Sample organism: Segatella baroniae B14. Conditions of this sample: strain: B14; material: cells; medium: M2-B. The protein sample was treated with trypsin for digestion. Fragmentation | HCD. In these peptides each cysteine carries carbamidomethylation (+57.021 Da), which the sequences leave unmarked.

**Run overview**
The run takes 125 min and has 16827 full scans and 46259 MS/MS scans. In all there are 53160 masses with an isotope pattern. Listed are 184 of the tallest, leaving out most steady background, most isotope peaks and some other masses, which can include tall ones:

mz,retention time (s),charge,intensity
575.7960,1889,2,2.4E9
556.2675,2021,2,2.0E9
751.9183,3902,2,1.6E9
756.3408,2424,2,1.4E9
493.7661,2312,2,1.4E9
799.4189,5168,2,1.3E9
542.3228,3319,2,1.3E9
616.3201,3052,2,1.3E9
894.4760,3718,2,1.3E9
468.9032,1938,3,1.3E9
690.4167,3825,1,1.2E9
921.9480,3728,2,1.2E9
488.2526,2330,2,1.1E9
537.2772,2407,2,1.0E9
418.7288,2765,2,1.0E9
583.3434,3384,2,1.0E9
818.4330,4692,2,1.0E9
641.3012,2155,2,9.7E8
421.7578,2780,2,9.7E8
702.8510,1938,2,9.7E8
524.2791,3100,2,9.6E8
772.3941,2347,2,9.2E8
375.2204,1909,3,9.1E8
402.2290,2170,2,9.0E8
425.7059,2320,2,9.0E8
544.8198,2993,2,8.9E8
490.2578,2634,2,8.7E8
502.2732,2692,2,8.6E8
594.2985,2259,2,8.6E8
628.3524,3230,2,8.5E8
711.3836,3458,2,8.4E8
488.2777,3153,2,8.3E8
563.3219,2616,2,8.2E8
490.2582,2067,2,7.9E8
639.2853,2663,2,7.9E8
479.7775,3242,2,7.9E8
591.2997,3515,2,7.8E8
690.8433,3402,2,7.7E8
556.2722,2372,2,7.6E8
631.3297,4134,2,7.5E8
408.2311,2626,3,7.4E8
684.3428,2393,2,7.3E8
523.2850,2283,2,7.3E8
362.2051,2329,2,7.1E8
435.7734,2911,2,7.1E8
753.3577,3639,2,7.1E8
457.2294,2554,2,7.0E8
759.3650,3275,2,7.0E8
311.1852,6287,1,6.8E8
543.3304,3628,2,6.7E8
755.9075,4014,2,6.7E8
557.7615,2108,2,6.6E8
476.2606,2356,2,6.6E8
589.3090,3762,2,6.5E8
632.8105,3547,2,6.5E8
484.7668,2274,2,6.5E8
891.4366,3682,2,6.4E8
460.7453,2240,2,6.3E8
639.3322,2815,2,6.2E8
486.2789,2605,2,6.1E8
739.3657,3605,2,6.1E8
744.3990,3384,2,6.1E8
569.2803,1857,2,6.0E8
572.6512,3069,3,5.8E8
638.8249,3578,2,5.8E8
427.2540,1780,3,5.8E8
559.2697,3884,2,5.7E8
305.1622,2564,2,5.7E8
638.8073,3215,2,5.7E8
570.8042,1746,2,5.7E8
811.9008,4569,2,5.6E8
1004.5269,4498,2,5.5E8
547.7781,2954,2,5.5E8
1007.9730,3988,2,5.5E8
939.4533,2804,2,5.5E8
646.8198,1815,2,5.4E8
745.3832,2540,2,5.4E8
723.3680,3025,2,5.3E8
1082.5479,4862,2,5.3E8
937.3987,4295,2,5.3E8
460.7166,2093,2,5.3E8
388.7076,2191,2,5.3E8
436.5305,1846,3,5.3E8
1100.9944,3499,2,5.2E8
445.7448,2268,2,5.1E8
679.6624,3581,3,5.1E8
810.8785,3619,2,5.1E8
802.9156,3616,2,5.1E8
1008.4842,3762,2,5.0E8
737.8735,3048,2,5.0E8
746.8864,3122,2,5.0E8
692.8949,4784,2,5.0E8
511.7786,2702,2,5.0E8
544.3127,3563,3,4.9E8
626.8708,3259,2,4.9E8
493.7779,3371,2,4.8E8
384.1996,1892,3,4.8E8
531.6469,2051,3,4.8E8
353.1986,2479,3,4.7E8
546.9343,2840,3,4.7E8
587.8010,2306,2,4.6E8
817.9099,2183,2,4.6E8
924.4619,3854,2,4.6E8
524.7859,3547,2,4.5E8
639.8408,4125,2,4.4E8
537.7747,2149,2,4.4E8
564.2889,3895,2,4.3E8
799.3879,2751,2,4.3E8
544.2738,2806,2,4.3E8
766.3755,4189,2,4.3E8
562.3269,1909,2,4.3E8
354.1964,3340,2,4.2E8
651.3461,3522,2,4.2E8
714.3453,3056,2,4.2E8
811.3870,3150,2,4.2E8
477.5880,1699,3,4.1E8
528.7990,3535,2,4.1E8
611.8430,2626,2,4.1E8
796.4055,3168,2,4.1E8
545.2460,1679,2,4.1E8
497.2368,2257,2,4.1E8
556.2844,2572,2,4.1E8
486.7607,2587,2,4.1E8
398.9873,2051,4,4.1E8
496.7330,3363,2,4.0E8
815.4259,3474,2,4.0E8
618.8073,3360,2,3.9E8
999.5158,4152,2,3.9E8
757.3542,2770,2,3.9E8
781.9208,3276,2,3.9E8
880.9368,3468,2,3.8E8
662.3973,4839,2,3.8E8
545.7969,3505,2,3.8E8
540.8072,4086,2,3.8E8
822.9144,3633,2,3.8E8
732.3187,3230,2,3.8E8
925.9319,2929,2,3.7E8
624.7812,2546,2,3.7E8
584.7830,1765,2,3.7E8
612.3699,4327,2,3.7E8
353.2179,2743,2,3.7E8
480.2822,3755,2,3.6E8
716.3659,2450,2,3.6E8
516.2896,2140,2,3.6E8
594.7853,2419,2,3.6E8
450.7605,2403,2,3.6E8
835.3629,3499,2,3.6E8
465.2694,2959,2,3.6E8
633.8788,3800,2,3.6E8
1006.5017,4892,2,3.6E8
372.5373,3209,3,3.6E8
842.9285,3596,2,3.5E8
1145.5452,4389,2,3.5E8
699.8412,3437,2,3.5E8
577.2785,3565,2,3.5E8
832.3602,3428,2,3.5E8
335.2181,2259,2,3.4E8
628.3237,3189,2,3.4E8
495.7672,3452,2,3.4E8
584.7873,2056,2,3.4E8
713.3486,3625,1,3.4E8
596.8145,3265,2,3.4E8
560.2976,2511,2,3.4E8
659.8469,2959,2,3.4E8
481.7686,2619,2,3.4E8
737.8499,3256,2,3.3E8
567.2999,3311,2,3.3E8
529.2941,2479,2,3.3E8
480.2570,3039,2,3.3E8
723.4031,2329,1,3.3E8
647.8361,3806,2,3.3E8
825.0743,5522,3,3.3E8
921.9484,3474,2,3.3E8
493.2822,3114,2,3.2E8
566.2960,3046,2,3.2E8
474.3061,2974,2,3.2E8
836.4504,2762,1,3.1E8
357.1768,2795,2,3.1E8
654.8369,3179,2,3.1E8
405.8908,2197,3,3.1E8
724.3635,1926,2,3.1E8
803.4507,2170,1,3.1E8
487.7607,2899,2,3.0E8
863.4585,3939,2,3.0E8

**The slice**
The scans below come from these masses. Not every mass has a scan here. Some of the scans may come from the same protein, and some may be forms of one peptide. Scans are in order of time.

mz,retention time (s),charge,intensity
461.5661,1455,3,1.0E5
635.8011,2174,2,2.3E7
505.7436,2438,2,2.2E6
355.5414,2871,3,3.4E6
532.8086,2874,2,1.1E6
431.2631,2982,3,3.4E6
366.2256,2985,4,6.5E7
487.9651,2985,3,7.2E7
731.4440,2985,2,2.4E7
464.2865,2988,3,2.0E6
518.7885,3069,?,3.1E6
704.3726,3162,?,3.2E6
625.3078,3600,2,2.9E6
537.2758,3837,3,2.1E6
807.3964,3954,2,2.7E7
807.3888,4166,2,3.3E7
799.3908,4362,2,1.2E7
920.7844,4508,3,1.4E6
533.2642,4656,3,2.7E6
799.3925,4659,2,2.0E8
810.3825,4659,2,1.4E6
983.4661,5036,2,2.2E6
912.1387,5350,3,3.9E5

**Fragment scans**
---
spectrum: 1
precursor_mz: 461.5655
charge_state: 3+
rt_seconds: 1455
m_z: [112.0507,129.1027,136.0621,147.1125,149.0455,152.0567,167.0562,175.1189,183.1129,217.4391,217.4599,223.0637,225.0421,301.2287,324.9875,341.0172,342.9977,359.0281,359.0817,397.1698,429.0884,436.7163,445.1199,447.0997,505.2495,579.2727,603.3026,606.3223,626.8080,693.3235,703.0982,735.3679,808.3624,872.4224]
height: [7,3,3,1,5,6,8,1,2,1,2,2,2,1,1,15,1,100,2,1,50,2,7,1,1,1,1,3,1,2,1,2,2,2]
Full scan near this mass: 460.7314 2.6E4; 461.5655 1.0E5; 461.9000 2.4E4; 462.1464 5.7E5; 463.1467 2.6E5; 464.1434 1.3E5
Sequence: LLM[Oxidation]HHETSGSVR
Assignment confidence: 0.90
Assignments: 175.1189: y1, 436.7163: y8++, 505.2495: y9++, 606.3223: y6, 735.3679: y7, 872.4224: y8

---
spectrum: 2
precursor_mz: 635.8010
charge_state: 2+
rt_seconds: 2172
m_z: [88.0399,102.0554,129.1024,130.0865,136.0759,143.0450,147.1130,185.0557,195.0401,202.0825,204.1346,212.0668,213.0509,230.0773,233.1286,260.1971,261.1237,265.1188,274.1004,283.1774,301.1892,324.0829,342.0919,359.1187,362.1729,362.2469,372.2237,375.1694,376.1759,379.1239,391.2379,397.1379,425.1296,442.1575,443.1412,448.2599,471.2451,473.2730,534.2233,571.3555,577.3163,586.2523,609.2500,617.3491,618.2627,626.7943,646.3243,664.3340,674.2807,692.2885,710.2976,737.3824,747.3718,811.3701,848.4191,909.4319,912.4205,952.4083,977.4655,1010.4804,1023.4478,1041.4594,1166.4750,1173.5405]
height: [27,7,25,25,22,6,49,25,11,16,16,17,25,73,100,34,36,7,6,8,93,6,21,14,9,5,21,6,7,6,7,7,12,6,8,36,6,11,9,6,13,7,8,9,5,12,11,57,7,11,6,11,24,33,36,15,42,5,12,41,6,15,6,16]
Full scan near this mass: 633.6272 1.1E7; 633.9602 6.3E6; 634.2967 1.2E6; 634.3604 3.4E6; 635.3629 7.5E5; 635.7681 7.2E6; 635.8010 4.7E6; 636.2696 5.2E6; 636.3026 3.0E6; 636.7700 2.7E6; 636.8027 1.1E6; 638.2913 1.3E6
Sequence: unknown
Some peaks fit a peptide that may have been co-isolated: DNETM[Oxidation]SEGMIK, charge 2, m/z 635.77; its peaks: 147.1130: y1, 230.0773: b2, 260.1971: y2, 359.1187: b3, 391.2379: y3, 448.2599: y4, 664.3340: y6, 811.3701: y7, 912.4205: y8, 1041.4594: y9

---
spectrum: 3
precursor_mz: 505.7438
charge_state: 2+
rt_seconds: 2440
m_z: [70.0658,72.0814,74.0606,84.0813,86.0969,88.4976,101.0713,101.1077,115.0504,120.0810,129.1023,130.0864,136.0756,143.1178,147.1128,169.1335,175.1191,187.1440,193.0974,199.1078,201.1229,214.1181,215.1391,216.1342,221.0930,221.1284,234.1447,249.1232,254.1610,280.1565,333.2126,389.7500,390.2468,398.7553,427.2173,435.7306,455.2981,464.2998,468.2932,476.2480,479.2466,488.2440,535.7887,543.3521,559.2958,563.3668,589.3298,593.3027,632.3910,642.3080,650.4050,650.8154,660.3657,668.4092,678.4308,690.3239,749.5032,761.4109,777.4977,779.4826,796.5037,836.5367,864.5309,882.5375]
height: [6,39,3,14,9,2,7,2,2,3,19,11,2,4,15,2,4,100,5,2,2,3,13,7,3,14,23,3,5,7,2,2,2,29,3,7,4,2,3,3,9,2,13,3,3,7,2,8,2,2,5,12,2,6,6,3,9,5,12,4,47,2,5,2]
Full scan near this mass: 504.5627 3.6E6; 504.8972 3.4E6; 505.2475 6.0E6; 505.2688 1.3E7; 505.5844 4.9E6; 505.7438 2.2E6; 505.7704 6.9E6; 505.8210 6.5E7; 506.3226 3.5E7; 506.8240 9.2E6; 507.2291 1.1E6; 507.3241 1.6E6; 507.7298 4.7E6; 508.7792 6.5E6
Sequence: no confident match

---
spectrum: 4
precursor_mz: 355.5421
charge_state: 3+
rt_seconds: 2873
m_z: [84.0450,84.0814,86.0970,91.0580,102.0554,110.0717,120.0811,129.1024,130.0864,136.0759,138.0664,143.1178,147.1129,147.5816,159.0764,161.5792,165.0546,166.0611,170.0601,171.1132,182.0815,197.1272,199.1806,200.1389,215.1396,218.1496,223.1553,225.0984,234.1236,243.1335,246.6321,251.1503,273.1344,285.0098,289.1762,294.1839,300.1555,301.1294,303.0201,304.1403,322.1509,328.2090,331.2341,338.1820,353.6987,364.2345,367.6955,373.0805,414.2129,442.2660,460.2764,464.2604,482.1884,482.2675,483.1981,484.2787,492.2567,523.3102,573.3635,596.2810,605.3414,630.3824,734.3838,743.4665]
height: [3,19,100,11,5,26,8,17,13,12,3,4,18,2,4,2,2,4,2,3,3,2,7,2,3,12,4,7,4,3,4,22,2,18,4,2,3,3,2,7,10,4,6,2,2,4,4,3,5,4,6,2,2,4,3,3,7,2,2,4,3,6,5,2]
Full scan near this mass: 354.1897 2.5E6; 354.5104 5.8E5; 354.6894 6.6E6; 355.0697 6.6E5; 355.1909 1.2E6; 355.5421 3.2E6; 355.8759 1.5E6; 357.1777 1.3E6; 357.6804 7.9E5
Sequence: PSHLGLELAK
Assignment confidence: 0.99
Assignments: 84.0450: E-H2O immonium, 84.0814: K-NH3 immonium, 86.0970: L/I immonium, 102.0554: E immonium, 110.0717: H immonium, 129.1024: y1-H2O, 130.0864: y1-NH3, 143.1178: int(LG-CO), 147.1129: y1, 161.5792: b3++, 171.1132: int(LG), 200.1389: y2-H2O, 215.1396: int(LE-CO), 218.1496: y2, 223.1553: int(HL-CO), 225.0984: int(SH), 243.1335: int(LE), 246.6321: b5++, 251.1503: int(HL), 300.1555: int(GLE), 304.1403: b3-H2O, 322.1509: b3, 331.2341: y3, 338.1820: int(SHL), 367.6955: b7++, 442.2660: y4-H2O, 460.2764: y4, 464.2604: a5, 484.2787: y9++, 492.2567: b5, 573.3635: y5, 605.3414: b6, 630.3824: y6, 734.3838: b7, 743.4665: y7

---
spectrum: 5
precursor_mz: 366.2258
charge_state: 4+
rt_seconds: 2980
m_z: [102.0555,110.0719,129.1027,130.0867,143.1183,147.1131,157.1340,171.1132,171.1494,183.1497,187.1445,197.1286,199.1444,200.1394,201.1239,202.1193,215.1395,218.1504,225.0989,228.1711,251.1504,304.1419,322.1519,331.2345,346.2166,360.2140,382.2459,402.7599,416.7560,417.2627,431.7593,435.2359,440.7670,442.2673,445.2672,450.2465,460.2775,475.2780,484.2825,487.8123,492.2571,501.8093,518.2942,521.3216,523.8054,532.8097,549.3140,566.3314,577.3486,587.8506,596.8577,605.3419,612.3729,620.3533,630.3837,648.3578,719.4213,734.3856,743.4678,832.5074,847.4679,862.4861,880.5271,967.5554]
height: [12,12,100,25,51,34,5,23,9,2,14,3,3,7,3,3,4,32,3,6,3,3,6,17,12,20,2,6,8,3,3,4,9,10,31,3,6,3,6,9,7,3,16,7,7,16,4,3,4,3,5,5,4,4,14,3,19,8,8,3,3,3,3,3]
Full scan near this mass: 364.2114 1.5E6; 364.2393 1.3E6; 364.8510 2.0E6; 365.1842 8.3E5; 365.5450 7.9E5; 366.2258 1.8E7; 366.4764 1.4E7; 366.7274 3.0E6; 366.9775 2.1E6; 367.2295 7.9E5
Relative to scan 4, this peptide measures about 397.27 Da heavier. The peaks in common include scan 4's y1, y2, y3, y4, y6, y7 and y9++. Moved by the same mass, divided by the ion's charge: scan 4's b3 to 719.4213 (b7 here), b3++ to 360.2140 (b7++ here), b5++ to 445.2672 (b9++ here), b7++ to 566.3314 (b11++ here).
Sequence: AVVKPSHLGLELAK
Assignment confidence: 0.99
Assignments: 102.0555: E immonium, 110.0719: H immonium, 129.1027: y1-H2O, 130.0867: y1-NH3, 143.1183: a2, 147.1131: y1, 171.1132: b2, 171.1494: int(VV-CO), 199.1444: int(VV), 200.1394: y2-H2O, 201.1239: y2-NH3, 218.1504: y2, 225.0989: int(SH), 228.1711: int(VK), 251.1504: int(HL), 304.1419: int(PSH-H2O), 322.1519: int(PSH), 331.2345: y3, 360.2140: b7++, 416.7560: b8++, 431.7593: y8-H2O++, 435.2359: int(PSHL), 440.7670: y8++, 442.2673: y4-H2O, 445.2672: b9++, 450.2465: int(KPSH), 460.2775: y4, 475.2780: y9-H2O++, 484.2825: y9++, 492.2571: int(PSHLG), 501.8093: b10++, 523.8054: y10-H2O++, 532.8097: y10++, 566.3314: b11++, 587.8506: y11-H2O++, 596.8577: y11++, 605.3419: int(PSHLGL), 612.3729: y6-H2O, 630.3837: y6, 719.4213: b7, 743.4678: y7, 832.5074: b8, 880.5271: y8, 967.5554: y9

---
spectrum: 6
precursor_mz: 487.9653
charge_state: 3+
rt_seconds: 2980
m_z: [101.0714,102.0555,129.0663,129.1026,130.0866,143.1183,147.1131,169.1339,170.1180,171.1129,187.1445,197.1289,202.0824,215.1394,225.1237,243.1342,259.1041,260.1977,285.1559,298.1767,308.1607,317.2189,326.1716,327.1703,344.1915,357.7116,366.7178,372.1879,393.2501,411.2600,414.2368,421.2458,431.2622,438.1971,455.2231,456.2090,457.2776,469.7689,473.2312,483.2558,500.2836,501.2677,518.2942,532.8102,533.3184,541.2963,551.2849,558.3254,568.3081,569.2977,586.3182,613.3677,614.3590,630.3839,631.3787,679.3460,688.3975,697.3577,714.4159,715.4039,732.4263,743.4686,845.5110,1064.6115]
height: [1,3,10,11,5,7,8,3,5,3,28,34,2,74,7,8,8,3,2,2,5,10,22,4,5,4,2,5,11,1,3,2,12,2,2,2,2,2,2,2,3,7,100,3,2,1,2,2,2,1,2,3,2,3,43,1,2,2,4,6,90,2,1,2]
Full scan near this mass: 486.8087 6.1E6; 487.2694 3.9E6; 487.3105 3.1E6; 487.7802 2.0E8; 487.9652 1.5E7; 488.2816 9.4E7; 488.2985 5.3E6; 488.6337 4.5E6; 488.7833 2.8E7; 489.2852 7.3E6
The same neutral mass as scan 5, in a different charge state and at about the same time. Shared peaks include scan 5's b2, y1, y6, y7 and y10++.
Sequence: AVVKPSHLGLELAK
Assignment confidence: 0.90
Assignments: 102.0555: E immonium, 129.1026: y1-H2O, 130.0866: y1-NH3, 143.1183: a2, 147.1131: y1, 171.1129: b2, 532.8102: y10++, 614.3590: b12-NH3++, 630.3839: y6, 743.4686: y7, 1064.6115: y10
Further peaks fit a co-eluting peptide: EITLSNGLK, charge 2, m/z 487.78; its peaks: 243.1342: b2, 260.1977: y2, 317.2189: y3, 431.2622: y4, 518.2942: y5, 631.3787: y6, 732.4263: y7, 845.5110: y8

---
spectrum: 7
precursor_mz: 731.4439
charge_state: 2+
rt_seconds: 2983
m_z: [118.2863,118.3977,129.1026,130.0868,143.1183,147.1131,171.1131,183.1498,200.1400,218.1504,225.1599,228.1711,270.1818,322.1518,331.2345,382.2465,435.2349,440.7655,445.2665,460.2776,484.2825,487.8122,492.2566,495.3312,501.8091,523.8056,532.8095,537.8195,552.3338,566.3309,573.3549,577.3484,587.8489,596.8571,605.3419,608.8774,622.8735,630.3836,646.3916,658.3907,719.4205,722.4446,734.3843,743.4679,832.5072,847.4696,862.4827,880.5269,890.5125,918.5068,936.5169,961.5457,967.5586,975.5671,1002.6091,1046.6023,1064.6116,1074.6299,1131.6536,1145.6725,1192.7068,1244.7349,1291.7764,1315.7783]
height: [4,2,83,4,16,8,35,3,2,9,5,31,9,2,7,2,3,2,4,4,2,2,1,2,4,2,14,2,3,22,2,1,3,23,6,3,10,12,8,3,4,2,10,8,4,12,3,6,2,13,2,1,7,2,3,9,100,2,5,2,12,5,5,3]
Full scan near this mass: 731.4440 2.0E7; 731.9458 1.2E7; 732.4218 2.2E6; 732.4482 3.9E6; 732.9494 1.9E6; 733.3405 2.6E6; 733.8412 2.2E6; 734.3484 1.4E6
The same neutral mass as scan 6, in a different charge state and at about the same time. The peaks in common include scan 6's b2, y1, y6, y7, y10 and y10++.
Sequence: AVVKPSHLGLELAK
Assignment confidence: 0.99
Assignments: 129.1026: y1-H2O, 130.0868: y1-NH3, 143.1183: a2, 147.1131: y1, 171.1131: b2, 200.1400: y2-H2O, 218.1504: y2, 228.1711: int(VK), 270.1818: b3, 322.1518: int(PSH), 331.2345: y3, 435.2349: int(PSHL), 440.7655: y8++, 445.2665: b9++, 460.2776: y4, 484.2825: y9++, 492.2566: int(PSHLG), 495.3312: b5, 501.8091: b10++, 523.8056: y10-H2O++, 532.8095: y10++, 566.3309: b11++, 587.8489: y11-H2O++, 596.8571: y11++, 605.3419: int(PSHLGL), 622.8735: b12++, 630.3836: y6, 646.3916: y12++, 658.3907: b13++, 719.4205: b7, 722.4446: parent-H2O++, 743.4679: y7, 832.5072: b8, 880.5269: y8, 967.5586: y9, 1002.6091: b10, 1046.6023: y10-H2O, 1064.6116: y10, 1131.6536: b11, 1192.7068: y11, 1244.7349: b12, 1291.7764: y12, 1315.7783: b13

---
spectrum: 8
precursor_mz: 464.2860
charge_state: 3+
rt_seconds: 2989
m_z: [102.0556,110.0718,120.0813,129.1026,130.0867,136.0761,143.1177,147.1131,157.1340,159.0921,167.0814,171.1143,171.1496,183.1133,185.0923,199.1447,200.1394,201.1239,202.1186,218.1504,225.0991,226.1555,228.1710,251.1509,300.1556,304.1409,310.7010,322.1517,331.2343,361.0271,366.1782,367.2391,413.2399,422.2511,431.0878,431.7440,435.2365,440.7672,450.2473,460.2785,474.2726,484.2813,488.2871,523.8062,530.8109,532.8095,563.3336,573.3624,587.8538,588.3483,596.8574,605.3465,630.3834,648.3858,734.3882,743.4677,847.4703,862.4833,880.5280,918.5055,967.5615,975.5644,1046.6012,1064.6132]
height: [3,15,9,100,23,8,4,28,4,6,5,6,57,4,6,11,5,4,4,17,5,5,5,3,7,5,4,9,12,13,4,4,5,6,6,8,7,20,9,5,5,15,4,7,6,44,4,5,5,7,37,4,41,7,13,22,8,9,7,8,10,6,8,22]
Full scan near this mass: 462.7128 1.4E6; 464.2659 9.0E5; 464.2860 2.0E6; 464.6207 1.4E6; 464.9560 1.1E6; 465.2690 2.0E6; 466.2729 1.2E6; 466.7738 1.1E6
Relative to scan 7, the neutral mass is about 71.04 Da lighter. Recurring here: scan 7's y7, y8, y8++, y9, y9++, y10, y10++ and y11++. Shifted by that mass, divided by the ion's charge: that scan's b3 to 199.1447 (b2 here), b7 to 648.3858 (b6 here), b11++ to 530.8109 (b10++ here).
Sequence: VVKPSHLGLELAK
Assignment confidence: 0.99
Assignments: 102.0556: E immonium, 110.0718: H immonium, 129.1026: y1-H2O, 130.0867: y1-NH3, 143.1177: int(LG-CO), 147.1131: y1, 167.0814: int(PS-H2O), 171.1143: int(LG), 171.1496: a2, 185.0923: int(PS), 199.1447: b2, 200.1394: y2-H2O, 201.1239: y2-NH3, 218.1504: y2, 225.0991: int(SH), 226.1555: int(KP), 228.1710: int(VK), 251.1509: int(HL), 300.1556: int(GLE), 304.1409: int(PSH-H2O), 322.1517: int(PSH), 331.2343: y3, 413.2399: int(LGLE), 435.2365: int(PSHL), 440.7672: y8++, 450.2473: int(KPSH), 460.2785: y4, 484.2813: y9++, 523.8062: y10-H2O++, 530.8109: b10++, 532.8095: y10++, 573.3624: y5, 587.8538: y11-H2O++, 588.3483: y11-NH3++, 596.8574: y11++, 605.3465: int(PSHLGL), 630.3834: y6, 648.3858: b6, 743.4677: y7, 880.5280: y8, 967.5615: y9, 1046.6012: y10-H2O, 1064.6132: y10

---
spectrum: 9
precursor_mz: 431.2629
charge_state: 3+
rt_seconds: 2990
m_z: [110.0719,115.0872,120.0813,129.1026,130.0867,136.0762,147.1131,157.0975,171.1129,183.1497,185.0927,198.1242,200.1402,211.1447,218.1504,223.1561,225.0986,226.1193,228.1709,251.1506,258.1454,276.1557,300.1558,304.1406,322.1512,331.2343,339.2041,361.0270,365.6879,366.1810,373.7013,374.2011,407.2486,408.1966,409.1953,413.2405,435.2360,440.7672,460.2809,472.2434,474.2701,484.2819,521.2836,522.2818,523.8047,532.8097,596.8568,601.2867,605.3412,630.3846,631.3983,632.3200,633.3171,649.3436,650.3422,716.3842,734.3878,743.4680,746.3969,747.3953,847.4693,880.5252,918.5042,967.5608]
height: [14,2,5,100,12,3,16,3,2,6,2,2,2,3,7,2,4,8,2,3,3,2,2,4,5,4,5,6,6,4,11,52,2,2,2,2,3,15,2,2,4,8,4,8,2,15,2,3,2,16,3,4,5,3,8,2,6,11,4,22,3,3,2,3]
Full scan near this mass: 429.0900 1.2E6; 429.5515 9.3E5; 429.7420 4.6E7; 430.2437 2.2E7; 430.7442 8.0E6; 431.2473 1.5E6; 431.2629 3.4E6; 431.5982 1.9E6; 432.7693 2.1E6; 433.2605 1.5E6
Relative to scan 8, this peptide measures about 99.07 Da lighter. The peaks in common include scan 8's y6, y7, y8, y8++, y9, y9++, y10++ and y11++.
Sequence: VKPSHLGLELAK
Assignment confidence: 0.99
Assignments: 110.0719: H immonium, 129.1026: y1-H2O, 130.0867: y1-NH3, 147.1131: y1, 200.1402: y2-H2O, 211.1447: b2-NH3, 218.1504: y2, 228.1709: b2, 300.1558: int(GLE), 304.1406: int(PSH-H2O), 322.1512: int(PSH), 331.2343: y3, 413.2405: int(LGLE), 435.2360: int(PSHL), 440.7672: y8++, 460.2809: y4, 484.2819: y9++, 523.8047: y10-H2O++, 532.8097: y10++, 596.8568: y11++, 605.3412: int(PSHLGL), 630.3846: y6, 743.4680: y7, 880.5252: y8, 967.5608: y9

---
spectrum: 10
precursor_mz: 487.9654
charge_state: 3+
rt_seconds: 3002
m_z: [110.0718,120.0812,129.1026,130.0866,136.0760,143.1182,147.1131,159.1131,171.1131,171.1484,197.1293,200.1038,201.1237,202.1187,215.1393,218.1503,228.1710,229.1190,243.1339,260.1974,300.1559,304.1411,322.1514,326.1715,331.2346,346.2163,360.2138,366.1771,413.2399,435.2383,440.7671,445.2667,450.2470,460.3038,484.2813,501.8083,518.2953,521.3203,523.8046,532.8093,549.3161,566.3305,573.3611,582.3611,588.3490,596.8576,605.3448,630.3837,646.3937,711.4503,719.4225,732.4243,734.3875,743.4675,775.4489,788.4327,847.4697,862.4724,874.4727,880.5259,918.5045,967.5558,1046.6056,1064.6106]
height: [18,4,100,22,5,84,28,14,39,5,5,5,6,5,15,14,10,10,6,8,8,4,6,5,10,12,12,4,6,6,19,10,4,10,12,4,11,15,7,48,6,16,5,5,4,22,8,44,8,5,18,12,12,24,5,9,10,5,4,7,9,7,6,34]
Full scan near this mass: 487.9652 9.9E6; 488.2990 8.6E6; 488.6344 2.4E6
The same neutral mass as scan 5, in a different charge state and at about the same time. The peaks in common include scan 5's y6, y7, y8, y8++, y9, y9++, y10++ and y11++.
Sequence: AVVKPSHLGLELAK
Assignment confidence: 0.99
Assignments: 110.0718: H immonium, 129.1026: y1-H2O, 130.0866: y1-NH3, 143.1182: a2, 147.1131: y1, 171.1131: b2, 201.1237: y2-NH3, 215.1393: int(LE-CO), 218.1503: y2, 228.1710: int(VK), 243.1339: int(LE), 300.1559: int(GLE), 304.1411: int(PSH-H2O), 322.1514: int(PSH), 331.2346: y3, 360.2138: b7++, 413.2399: int(LGLE), 435.2383: int(PSHL), 440.7671: y8++, 445.2667: b9++, 450.2470: int(KPSH), 484.2813: y9++, 501.8083: b10++, 523.8046: y10-H2O++, 532.8093: y10++, 566.3305: b11++, 573.3611: y5, 582.3611: b6, 588.3490: y11-NH3++, 596.8576: y11++, 605.3448: int(PSHLGL), 630.3837: y6, 646.3937: y12++, 719.4225: b7, 743.4675: y7, 880.5259: y8, 967.5558: y9, 1046.6056: y10-H2O, 1064.6106: y10

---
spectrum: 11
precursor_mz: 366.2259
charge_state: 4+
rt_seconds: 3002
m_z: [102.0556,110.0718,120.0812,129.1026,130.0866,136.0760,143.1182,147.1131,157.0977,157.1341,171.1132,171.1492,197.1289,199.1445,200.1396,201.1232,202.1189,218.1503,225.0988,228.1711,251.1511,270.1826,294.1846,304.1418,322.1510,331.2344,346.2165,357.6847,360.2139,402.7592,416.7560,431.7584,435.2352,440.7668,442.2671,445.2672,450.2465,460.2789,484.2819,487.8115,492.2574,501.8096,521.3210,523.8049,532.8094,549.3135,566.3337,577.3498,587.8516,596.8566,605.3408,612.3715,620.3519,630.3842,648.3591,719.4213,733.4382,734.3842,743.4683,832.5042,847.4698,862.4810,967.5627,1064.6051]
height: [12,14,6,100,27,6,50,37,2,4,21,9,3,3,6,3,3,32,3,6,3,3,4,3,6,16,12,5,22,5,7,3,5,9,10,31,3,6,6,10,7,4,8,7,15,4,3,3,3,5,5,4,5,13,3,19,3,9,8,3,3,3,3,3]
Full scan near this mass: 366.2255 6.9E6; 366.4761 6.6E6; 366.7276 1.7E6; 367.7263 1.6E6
The same neutral mass as scan 10, at another charge and at about the same time. Shared peaks include that scan's y6, y7, y8++, y9, y9++, y10, y10++ and y11++.
Sequence: AVVKPSHLGLELAK
Assignment confidence: 0.99
Assignments: 102.0556: E immonium, 110.0718: H immonium, 129.1026: y1-H2O, 130.0866: y1-NH3, 143.1182: a2, 147.1131: y1, 171.1132: b2, 171.1492: int(VV-CO), 199.1445: int(VV), 200.1396: y2-H2O, 201.1232: y2-NH3, 218.1503: y2, 225.0988: int(SH), 228.1711: int(VK), 251.1511: int(HL), 270.1826: b3, 304.1418: int(PSH-H2O), 322.1510: int(PSH), 331.2344: y3, 360.2139: b7++, 416.7560: b8++, 431.7584: y8-H2O++, 435.2352: int(PSHL), 440.7668: y8++, 442.2671: y4-H2O, 445.2672: b9++, 450.2465: int(KPSH), 460.2789: y4, 484.2819: y9++, 492.2574: int(PSHLG), 501.8096: b10++, 523.8049: y10-H2O++, 532.8094: y10++, 566.3337: b11++, 587.8516: y11-H2O++, 596.8566: y11++, 605.3408: int(PSHLGL), 612.3715: y6-H2O, 630.3842: y6, 719.4213: b7, 743.4683: y7, 832.5042: b8, 967.5627: y9, 1064.6051: y10

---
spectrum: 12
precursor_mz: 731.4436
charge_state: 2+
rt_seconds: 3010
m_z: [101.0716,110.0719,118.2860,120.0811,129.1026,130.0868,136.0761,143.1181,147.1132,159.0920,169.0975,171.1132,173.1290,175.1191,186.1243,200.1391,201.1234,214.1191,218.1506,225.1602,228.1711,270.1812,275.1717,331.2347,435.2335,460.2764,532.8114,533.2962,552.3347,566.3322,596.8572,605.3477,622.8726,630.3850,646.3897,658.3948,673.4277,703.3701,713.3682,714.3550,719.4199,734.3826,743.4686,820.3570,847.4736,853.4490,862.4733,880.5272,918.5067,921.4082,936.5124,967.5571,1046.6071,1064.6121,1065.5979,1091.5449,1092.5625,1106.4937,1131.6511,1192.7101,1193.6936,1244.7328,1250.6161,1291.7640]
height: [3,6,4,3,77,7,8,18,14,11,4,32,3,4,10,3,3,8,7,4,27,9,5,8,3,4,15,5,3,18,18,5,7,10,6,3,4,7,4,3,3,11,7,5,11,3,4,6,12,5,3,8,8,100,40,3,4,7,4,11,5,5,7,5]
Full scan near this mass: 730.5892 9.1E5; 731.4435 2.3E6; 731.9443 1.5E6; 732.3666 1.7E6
The same precursor as scan 7 and at about the same time. Shared peaks include that scan's y8, y9, y10, y10++, y11, y11++, y12 and y12++.
Sequence: AVVKPSHLGLELAK
Assignment confidence: 0.99
Assignments: 110.0719: H immonium, 129.1026: y1-H2O, 130.0868: y1-NH3, 143.1181: a2, 147.1132: y1, 171.1132: b2, 200.1391: y2-H2O, 201.1234: y2-NH3, 218.1506: y2, 228.1711: int(VK), 270.1812: b3, 331.2347: y3, 435.2335: int(PSHL), 460.2764: y4, 532.8114: y10++, 566.3322: b11++, 596.8572: y11++, 622.8726: b12++, 630.3850: y6, 646.3897: y12++, 658.3948: b13++, 719.4199: b7, 743.4686: y7, 880.5272: y8, 967.5571: y9, 1046.6071: y10-H2O, 1064.6121: y10, 1131.6511: b11, 1192.7101: y11, 1244.7328: b12, 1291.7640: y12

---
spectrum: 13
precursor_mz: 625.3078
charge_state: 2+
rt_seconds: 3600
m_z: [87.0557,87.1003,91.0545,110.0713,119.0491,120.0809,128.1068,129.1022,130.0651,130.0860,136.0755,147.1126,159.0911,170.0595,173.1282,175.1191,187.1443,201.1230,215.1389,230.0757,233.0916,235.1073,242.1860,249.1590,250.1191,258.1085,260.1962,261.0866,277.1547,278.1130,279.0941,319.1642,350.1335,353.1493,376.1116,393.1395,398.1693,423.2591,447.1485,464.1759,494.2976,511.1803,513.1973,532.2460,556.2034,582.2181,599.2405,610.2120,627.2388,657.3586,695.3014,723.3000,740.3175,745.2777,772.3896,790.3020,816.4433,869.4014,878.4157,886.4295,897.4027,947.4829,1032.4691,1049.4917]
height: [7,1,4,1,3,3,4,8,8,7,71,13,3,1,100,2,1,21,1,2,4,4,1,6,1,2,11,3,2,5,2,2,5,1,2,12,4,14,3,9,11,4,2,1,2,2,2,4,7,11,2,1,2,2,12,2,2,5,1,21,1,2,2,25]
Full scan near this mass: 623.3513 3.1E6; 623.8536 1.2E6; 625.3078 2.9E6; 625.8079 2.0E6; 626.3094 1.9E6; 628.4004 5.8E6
Sequence: SLYNDYAYLK
Assignment confidence: 0.99
Assignments: 87.0557: N immonium, 129.1022: y1-H2O, 130.0860: y1-NH3, 136.0755: Y immonium, 147.1126: y1, 173.1282: a2, 201.1230: b2, 230.0757: int(ND), 235.1073: int(YA), 242.1860: y2-H2O, 249.1590: int(LY-CO), 250.1191: int(YN-CO), 260.1962: y2, 277.1547: int(LY), 278.1130: int(YN), 350.1335: int(DYA), 393.1395: int(YND), 398.1693: int(YAY), 423.2591: y3, 464.1759: int(NDYA), 494.2976: y4, 513.1973: int(DYAY), 556.2034: int(YNDY), 657.3586: y5, 772.3896: y6, 869.4014: y7-NH3, 886.4295: y7, 1032.4691: y8-NH3, 1049.4917: y8

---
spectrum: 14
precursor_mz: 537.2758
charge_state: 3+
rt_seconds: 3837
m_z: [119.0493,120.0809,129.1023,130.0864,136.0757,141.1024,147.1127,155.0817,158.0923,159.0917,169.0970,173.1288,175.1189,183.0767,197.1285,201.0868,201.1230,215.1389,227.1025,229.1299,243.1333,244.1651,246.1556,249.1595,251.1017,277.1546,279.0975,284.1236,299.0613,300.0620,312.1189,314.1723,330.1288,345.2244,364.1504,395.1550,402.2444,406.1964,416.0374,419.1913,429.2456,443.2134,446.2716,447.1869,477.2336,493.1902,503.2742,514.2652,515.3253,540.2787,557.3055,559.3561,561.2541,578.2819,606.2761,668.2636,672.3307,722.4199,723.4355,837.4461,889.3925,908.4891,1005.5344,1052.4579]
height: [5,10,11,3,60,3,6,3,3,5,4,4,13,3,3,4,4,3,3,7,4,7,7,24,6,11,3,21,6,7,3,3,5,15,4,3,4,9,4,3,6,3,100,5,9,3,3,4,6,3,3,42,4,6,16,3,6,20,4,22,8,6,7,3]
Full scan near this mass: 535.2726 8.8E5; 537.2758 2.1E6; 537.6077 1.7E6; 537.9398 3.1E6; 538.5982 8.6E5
Sequence: YLEAEPGQYITVAR
Assignment confidence: 0.99
Assignments: 136.0757: Y immonium, 155.0817: int(PG), 158.0923: y1-NH3, 173.1288: int(TV-CO), 175.1189: y1, 183.0767: int(EA-H2O), 197.1285: int(IT-H2O), 201.0868: int(EA), 201.1230: int(TV), 215.1389: int(IT), 227.1025: int(EP), 229.1299: y2-NH3, 243.1333: int(LE), 246.1556: y2, 249.1595: a2, 277.1546: b2, 284.1236: int(EPG), 312.1189: int(EAE-H2O), 314.1723: int(LEA), 330.1288: int(EAE), 345.2244: y3, 406.1964: b3, 429.2456: y4-NH3, 443.2134: int(LEAE), 446.2716: y4, 477.2336: b4, 559.3561: y5, 578.2819: a5, 606.2761: b5, 722.4199: y6

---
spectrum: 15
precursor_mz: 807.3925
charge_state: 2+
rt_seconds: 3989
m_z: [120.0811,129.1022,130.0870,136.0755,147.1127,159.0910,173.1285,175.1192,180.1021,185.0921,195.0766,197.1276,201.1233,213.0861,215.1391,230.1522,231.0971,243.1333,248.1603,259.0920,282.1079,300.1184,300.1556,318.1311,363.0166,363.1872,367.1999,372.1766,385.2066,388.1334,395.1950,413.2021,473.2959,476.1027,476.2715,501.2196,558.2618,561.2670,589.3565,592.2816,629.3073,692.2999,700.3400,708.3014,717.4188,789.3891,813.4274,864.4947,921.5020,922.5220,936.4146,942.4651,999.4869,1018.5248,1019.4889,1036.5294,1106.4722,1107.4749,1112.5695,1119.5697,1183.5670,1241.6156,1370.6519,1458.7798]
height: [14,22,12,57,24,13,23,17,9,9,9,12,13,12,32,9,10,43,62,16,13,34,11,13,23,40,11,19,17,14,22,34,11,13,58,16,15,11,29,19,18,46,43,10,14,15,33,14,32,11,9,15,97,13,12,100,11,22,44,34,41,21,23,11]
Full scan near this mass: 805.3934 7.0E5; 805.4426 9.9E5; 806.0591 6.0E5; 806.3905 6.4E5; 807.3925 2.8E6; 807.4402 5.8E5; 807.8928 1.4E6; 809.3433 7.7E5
Sequence: ETSLM[Oxidation]DGFQILDTK
Assignment confidence: 0.99
Assignments: 120.0811: F immonium, 129.1022: y1-H2O, 130.0870: y1-NH3, 147.1127: y1, 213.0861: b2-H2O, 230.1522: y2-H2O, 231.0971: b2, 248.1603: y2, 300.1184: b3-H2O, 318.1311: b3, 363.1872: y3, 413.2021: b4-H2O, 476.2715: y4, 589.3565: y5, 592.2816: y10++, 717.4188: y6, 921.5020: y8, 1018.5248: y9-H2O, 1036.5294: y9, 1119.5697: y10-CH4SO, 1183.5670: y10
Further peaks fit a co-eluting peptide: IEEELGEIAAYGYR, charge 2, m/z 806.90; its peaks: 175.1192: y1, 243.1333: b2, 372.1766: b3, 501.2196: b4, 629.3073: y5, 700.3400: y6, 813.4274: y7, 942.4651: y8, 999.4869: y9, 1112.5695: y10, 1241.6156: y11, 1370.6519: y12

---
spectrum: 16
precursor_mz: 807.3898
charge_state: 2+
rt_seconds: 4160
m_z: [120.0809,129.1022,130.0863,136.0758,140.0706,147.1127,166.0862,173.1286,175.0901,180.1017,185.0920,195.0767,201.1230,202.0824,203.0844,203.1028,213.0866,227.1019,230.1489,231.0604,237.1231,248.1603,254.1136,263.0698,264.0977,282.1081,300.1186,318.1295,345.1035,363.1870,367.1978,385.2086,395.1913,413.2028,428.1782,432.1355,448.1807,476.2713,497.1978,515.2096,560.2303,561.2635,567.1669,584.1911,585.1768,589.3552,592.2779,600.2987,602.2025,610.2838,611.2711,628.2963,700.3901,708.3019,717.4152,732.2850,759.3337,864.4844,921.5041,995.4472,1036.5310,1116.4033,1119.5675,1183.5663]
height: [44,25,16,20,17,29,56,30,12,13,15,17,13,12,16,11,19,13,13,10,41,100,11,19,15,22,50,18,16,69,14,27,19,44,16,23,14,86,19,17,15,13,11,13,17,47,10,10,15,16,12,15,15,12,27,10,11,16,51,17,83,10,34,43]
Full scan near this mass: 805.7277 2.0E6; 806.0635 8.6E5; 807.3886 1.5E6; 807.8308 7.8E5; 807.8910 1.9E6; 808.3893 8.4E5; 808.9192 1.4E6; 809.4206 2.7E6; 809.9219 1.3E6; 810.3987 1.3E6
The same precursor as scan 15, but 3 min later. Recurring here: scan 15's y2, y3, y4, y5, y6, y8, y9 and y10.
Sequence: ETSLM[Oxidation]DGFQILDTK
Assignment confidence: 0.99
Assignments: 120.0809: F immonium, 129.1022: y1-H2O, 130.0863: y1-NH3, 147.1127: y1, 173.1286: int(SL-CO), 201.1230: int(SL), 203.1028: a2, 213.0866: b2-H2O, 230.1489: y2-H2O, 248.1603: y2, 263.0698: int(M[Oxidation]D), 300.1186: b3-H2O, 318.1295: b3, 363.1870: y3, 413.2028: b4-H2O, 448.1807: int(DGFQ), 476.2713: y4, 589.3552: y5, 700.3901: y6-NH3, 717.4152: y6, 732.2850: b7-H2O, 864.4844: y7, 921.5041: y8, 1036.5310: y9, 1119.5675: y10-CH4SO, 1183.5663: y10

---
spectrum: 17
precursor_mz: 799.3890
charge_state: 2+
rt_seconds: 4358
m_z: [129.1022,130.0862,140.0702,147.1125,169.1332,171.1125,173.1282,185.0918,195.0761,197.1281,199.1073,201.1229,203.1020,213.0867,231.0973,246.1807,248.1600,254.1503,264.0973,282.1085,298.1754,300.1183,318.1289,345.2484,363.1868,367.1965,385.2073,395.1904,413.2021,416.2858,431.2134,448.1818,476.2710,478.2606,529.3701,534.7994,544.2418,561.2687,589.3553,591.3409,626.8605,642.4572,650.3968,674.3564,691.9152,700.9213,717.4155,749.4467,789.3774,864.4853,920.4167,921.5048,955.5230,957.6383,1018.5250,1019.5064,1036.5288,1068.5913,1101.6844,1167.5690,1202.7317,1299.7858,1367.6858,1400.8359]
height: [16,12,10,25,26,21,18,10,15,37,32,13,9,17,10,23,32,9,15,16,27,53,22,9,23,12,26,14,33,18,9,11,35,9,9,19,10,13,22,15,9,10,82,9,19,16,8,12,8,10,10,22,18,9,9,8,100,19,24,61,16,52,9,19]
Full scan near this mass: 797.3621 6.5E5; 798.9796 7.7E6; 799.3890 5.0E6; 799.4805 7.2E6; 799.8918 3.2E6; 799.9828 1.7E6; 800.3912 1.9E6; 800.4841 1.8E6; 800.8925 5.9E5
Compared with scan 16, this peptide measures about 16.00 Da lighter. Shared peaks include scan 16's y2, y3, y4, y5, y6, y7, y8 and y9. Moved by the same mass: that scan's y10 to 1167.5690.
Sequence: ETSLMDGFQILDTK
Assignment confidence: 0.99
Assignments: 129.1022: y1-H2O, 130.0862: y1-NH3, 147.1125: y1, 173.1282: int(SL-CO), 201.1229: int(SL), 203.1020: a2, 213.0867: b2-H2O, 231.0973: b2, 248.1600: y2, 300.1183: b3-H2O, 318.1289: b3, 363.1868: y3, 413.2021: b4-H2O, 431.2134: b4, 448.1818: int(DGFQ), 476.2710: y4, 544.2418: b5-H2O, 589.3553: y5, 717.4155: y6, 864.4853: y7, 921.5048: y8, 1018.5250: y9-H2O, 1019.5064: y9-NH3, 1036.5288: y9, 1167.5690: y10, 1367.6858: y12
Further peaks fit a co-eluting peptide: VPTPTGSTTILIAVVK, charge 2, m/z 798.98; its peaks: 197.1281: b2, 246.1807: y2, 298.1754: b3, 345.2484: y3, 416.2858: y4, 529.3701: y5, 642.4572: y6, 957.6383: y9, 1068.5913: b11, 1101.6844: y11, 1202.7317: y12, 1299.7858: y13, 1400.8359: y14

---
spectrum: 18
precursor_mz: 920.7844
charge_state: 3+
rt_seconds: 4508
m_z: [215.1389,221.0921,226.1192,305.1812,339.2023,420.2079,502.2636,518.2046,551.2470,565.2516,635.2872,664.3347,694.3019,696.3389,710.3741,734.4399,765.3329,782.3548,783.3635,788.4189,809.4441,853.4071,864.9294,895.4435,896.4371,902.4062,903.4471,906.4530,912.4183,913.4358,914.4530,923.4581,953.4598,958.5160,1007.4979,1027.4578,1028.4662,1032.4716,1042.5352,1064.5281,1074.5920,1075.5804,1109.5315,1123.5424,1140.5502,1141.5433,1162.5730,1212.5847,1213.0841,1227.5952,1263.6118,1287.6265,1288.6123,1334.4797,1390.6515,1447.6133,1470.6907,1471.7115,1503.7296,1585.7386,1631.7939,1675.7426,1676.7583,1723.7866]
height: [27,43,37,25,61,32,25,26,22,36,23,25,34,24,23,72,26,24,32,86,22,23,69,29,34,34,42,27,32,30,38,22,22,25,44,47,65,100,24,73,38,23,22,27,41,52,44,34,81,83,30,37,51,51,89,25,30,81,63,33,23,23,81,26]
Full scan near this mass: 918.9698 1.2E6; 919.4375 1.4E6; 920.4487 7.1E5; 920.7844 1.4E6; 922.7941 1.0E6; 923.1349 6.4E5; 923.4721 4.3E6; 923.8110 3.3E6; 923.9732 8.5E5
Sequence: SPNGQIIVNFSLTGNGQPTYEMTYK isolated at M+1
Assignment confidence: 0.50
Alternatives: SPNGQIIVNFSLTGN[Deamidated]GQPTYEMTYK 0.05
The extra dalton could be deamidation or an isotope peak.
Assignments (best match): 710.3741: b7, 809.4441: b8, 906.4530: b9-NH3, 914.4530: parent-H2O+++, 1032.4716: y8, 1140.5502: b11-NH3, 1585.7386: y14-NH3

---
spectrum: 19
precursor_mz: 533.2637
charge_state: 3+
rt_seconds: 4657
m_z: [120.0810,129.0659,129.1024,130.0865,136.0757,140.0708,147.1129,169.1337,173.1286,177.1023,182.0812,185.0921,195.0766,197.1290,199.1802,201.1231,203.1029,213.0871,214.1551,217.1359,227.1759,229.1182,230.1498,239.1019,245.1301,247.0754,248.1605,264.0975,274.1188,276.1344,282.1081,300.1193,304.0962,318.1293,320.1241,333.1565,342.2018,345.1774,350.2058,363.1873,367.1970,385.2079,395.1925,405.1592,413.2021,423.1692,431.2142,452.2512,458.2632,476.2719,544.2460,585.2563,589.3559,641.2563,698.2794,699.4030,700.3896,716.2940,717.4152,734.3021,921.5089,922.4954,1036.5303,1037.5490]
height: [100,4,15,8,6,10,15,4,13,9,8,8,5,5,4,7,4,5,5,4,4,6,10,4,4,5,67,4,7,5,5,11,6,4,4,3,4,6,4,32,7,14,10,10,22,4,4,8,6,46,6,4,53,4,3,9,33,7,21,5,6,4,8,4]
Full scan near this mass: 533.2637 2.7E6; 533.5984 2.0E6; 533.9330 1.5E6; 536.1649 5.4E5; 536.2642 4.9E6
The same neutral mass as scan 17, in a different charge state, but 5 min later. Shared peaks include scan 17's y1, y2, y3, y4, y5, y6, y8 and y9.
Sequence: ETSLMDGFQILDTK
Assignment confidence: 0.99
Assignments: 120.0810: F immonium, 129.1024: y1-H2O, 130.0865: y1-NH3, 147.1129: y1, 173.1286: int(SL-CO), 199.1802: int(IL-CO), 201.1231: int(SL), 203.1029: a2, 213.0871: b2-H2O, 217.1359: int(LM-CO), 227.1759: int(IL), 229.1182: int(LD), 230.1498: y2-H2O, 245.1301: int(LM), 247.0754: int(MD), 248.1605: y2, 276.1344: int(FQ), 300.1193: b3-H2O, 304.0962: int(MDG), 318.1293: b3, 320.1241: int(DGF), 333.1565: int(GFQ), 342.2018: int(ILD), 345.1774: y3-H2O, 350.2058: y6-H2O++, 363.1873: y3, 413.2021: b4-H2O, 431.2142: b4, 452.2512: y8-H2O++, 458.2632: y4-H2O, 476.2719: y4, 544.2460: b5-H2O, 589.3559: y5, 699.4030: y6-H2O, 700.3896: y6-NH3, 716.2940: b7-H2O, 717.4152: y6, 734.3021: b7, 921.5089: y8, 1036.5303: y9

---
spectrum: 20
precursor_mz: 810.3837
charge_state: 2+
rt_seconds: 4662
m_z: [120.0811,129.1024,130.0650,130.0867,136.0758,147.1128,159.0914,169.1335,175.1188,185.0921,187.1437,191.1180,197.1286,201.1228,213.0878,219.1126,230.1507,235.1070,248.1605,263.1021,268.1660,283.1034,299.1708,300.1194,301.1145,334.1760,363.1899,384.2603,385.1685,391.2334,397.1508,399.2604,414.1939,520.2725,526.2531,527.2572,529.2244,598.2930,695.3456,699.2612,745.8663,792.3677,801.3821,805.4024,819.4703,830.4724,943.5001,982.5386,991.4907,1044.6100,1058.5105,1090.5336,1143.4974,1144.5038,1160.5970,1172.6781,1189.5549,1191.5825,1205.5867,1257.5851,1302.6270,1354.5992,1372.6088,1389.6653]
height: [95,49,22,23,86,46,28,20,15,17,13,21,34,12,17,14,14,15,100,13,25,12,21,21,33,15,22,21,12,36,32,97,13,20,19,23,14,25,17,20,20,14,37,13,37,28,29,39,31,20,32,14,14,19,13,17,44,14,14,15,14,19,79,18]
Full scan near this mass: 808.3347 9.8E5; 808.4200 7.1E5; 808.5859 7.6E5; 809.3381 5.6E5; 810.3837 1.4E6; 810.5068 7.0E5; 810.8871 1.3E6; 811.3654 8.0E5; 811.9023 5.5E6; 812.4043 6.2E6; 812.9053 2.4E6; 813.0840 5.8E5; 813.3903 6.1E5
Against scan 19, this peptide measures about 21.98 Da heavier. The peaks in common include that scan's y1, y2 and y3. Shifted by that mass: that scan's y9 to 1058.5105.
Sequence: ETSLMDGFQILDTK, carrying a sodium ion in place of a proton (+21.982 Da) at an undetermined site
Assignment confidence: 0.90
Assignments: 120.0811: F immonium, 129.1024: y1-H2O, 130.0867: y1-NH3, 147.1128: y1, 213.0878: b2-H2O, 230.1507: y2-H2O, 248.1605: y2, 300.1194: b3-H2O, 363.1899: y3, 695.3456: y12++, 699.2612: b6, 745.8663: y13++, 801.3821: parent-H2O++, 1058.5105: y9, 1144.5038: b10, 1189.5549: y10, 1257.5851: b11, 1302.6270: y11, 1354.5992: b12-H2O, 1372.6088: b12, 1389.6653: y12

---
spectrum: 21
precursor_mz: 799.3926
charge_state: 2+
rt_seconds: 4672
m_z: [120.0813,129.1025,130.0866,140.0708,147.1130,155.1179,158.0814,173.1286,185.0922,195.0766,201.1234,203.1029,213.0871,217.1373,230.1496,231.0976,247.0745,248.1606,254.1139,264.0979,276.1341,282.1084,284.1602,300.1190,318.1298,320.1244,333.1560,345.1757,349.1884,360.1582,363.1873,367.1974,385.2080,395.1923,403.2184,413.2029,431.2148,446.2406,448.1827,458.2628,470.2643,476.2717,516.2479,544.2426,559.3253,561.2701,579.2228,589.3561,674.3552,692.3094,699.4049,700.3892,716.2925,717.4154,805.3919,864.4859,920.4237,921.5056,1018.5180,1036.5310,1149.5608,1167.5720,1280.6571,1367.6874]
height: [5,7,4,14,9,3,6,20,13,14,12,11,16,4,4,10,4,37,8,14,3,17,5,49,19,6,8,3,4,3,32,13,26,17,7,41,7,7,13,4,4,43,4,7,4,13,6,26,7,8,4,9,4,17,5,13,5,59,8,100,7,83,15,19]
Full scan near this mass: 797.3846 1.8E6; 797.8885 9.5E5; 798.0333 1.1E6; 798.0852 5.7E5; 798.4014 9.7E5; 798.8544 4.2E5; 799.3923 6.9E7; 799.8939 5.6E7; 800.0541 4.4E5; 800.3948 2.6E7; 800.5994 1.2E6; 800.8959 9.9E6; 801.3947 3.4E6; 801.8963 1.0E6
Same neutral mass as scan 19, at another charge and at about the same time. Recurring here: that scan's y1, y2, y3, y4, y5, y6, y8 and y9.
Sequence: ETSLMDGFQILDTK
Assignment confidence: 0.99
Assignments: 120.0813: F immonium, 129.1025: y1-H2O, 130.0866: y1-NH3, 147.1130: y1, 173.1286: int(SL-CO), 201.1234: int(SL), 203.1029: a2, 213.0871: b2-H2O, 230.1496: y2-H2O, 231.0976: b2, 247.0745: int(MD), 248.1606: y2, 276.1341: int(FQ), 300.1190: b3-H2O, 318.1298: b3, 320.1244: int(DGF), 333.1560: int(GFQ), 345.1757: y3-H2O, 360.1582: int(LMD), 363.1873: y3, 403.2184: a4, 413.2029: b4-H2O, 431.2148: b4, 446.2406: int(GFQI), 448.1827: int(DGFQ), 458.2628: y4-H2O, 470.2643: int(QILD), 476.2717: y4, 544.2426: b5-H2O, 589.3561: y5, 699.4049: y6-H2O, 700.3892: y6-NH3, 716.2925: b7-H2O, 717.4154: y6, 864.4859: y7, 921.5056: y8, 1018.5180: y9-H2O, 1036.5310: y9, 1149.5608: y10-H2O, 1167.5720: y10, 1280.6571: y11, 1367.6874: y12

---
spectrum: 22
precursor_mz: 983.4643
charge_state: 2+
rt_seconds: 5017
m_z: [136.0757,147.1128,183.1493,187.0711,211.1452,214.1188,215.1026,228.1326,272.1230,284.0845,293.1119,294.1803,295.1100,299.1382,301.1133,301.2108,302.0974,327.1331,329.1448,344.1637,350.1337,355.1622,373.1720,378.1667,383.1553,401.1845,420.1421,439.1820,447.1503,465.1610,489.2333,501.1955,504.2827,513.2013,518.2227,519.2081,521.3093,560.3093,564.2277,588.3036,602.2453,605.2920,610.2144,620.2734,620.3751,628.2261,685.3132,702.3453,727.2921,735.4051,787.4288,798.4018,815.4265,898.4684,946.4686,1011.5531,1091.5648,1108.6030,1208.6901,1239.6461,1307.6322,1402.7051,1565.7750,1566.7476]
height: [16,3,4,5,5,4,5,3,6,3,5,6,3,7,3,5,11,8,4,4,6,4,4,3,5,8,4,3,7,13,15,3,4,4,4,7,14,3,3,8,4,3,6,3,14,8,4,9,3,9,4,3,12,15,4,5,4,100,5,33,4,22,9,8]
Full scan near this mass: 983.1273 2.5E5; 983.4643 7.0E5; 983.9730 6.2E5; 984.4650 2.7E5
Sequence: unknown

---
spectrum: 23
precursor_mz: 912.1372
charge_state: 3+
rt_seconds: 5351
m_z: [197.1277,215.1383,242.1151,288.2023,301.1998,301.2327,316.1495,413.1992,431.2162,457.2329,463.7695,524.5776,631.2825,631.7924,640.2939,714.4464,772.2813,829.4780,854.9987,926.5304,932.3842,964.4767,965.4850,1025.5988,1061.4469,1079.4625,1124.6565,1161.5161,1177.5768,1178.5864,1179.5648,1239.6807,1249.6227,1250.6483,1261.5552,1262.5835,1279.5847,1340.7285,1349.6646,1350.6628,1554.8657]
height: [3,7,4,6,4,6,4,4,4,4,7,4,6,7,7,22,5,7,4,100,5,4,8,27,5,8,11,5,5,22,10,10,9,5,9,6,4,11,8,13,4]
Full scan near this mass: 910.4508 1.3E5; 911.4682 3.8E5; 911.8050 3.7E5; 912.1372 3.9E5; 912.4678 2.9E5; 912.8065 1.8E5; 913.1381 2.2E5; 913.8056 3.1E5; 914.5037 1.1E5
Sequence: no confident match

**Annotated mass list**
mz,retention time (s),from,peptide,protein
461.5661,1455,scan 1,LLM[Oxidation]HHETSGSVR,a variant or close relative of susB
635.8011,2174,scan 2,no label,-
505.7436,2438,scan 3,no label,-
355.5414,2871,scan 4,PSHLGLELAK,susB
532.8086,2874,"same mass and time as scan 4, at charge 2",PSHLGLELAK,susB
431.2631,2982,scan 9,VKPSHLGLELAK,susB
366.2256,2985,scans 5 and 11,AVVKPSHLGLELAK,susB
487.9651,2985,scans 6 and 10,AVVKPSHLGLELAK,susB
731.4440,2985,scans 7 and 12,AVVKPSHLGLELAK,susB
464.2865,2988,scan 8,VVKPSHLGLELAK,susB
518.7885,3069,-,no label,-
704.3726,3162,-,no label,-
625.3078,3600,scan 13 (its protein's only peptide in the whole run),SLYNDYAYLK,Putative lipoprotein (D8DTP1) (rests on one peptide)
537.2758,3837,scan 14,YLEAEPGQYITVAR,a variant or close relative of susB
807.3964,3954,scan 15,ETSLM[Oxidation]DGFQILDTK,susB
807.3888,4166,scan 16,ETSLM[Oxidation]DGFQILDTK,susB
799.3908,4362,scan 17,ETSLMDGFQILDTK,susB
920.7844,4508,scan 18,SPNGQIIVNFSLTGNGQPTYEMTYK isolated at M+1 (only a guess),"susB, if the peptide is right"
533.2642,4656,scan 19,ETSLMDGFQILDTK,susB
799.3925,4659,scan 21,ETSLMDGFQILDTK,susB
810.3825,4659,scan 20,"ETSLMDGFQILDTK plus a sodium ion in place of a proton (+21.982 Da), site not determined",susB
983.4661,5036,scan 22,no label,-
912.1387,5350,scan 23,no label,-

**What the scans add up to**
- Scans 1, 4, 5, 6, 7, 8, 9, 10, 11, 12, 14, 15, 16, 17, 19, 20 and 21: 7 peptides of Alpha-glucosidase (susB, D8DXY7, Segatella baroniae) or of its close relatives. Scan 18 may belong here too.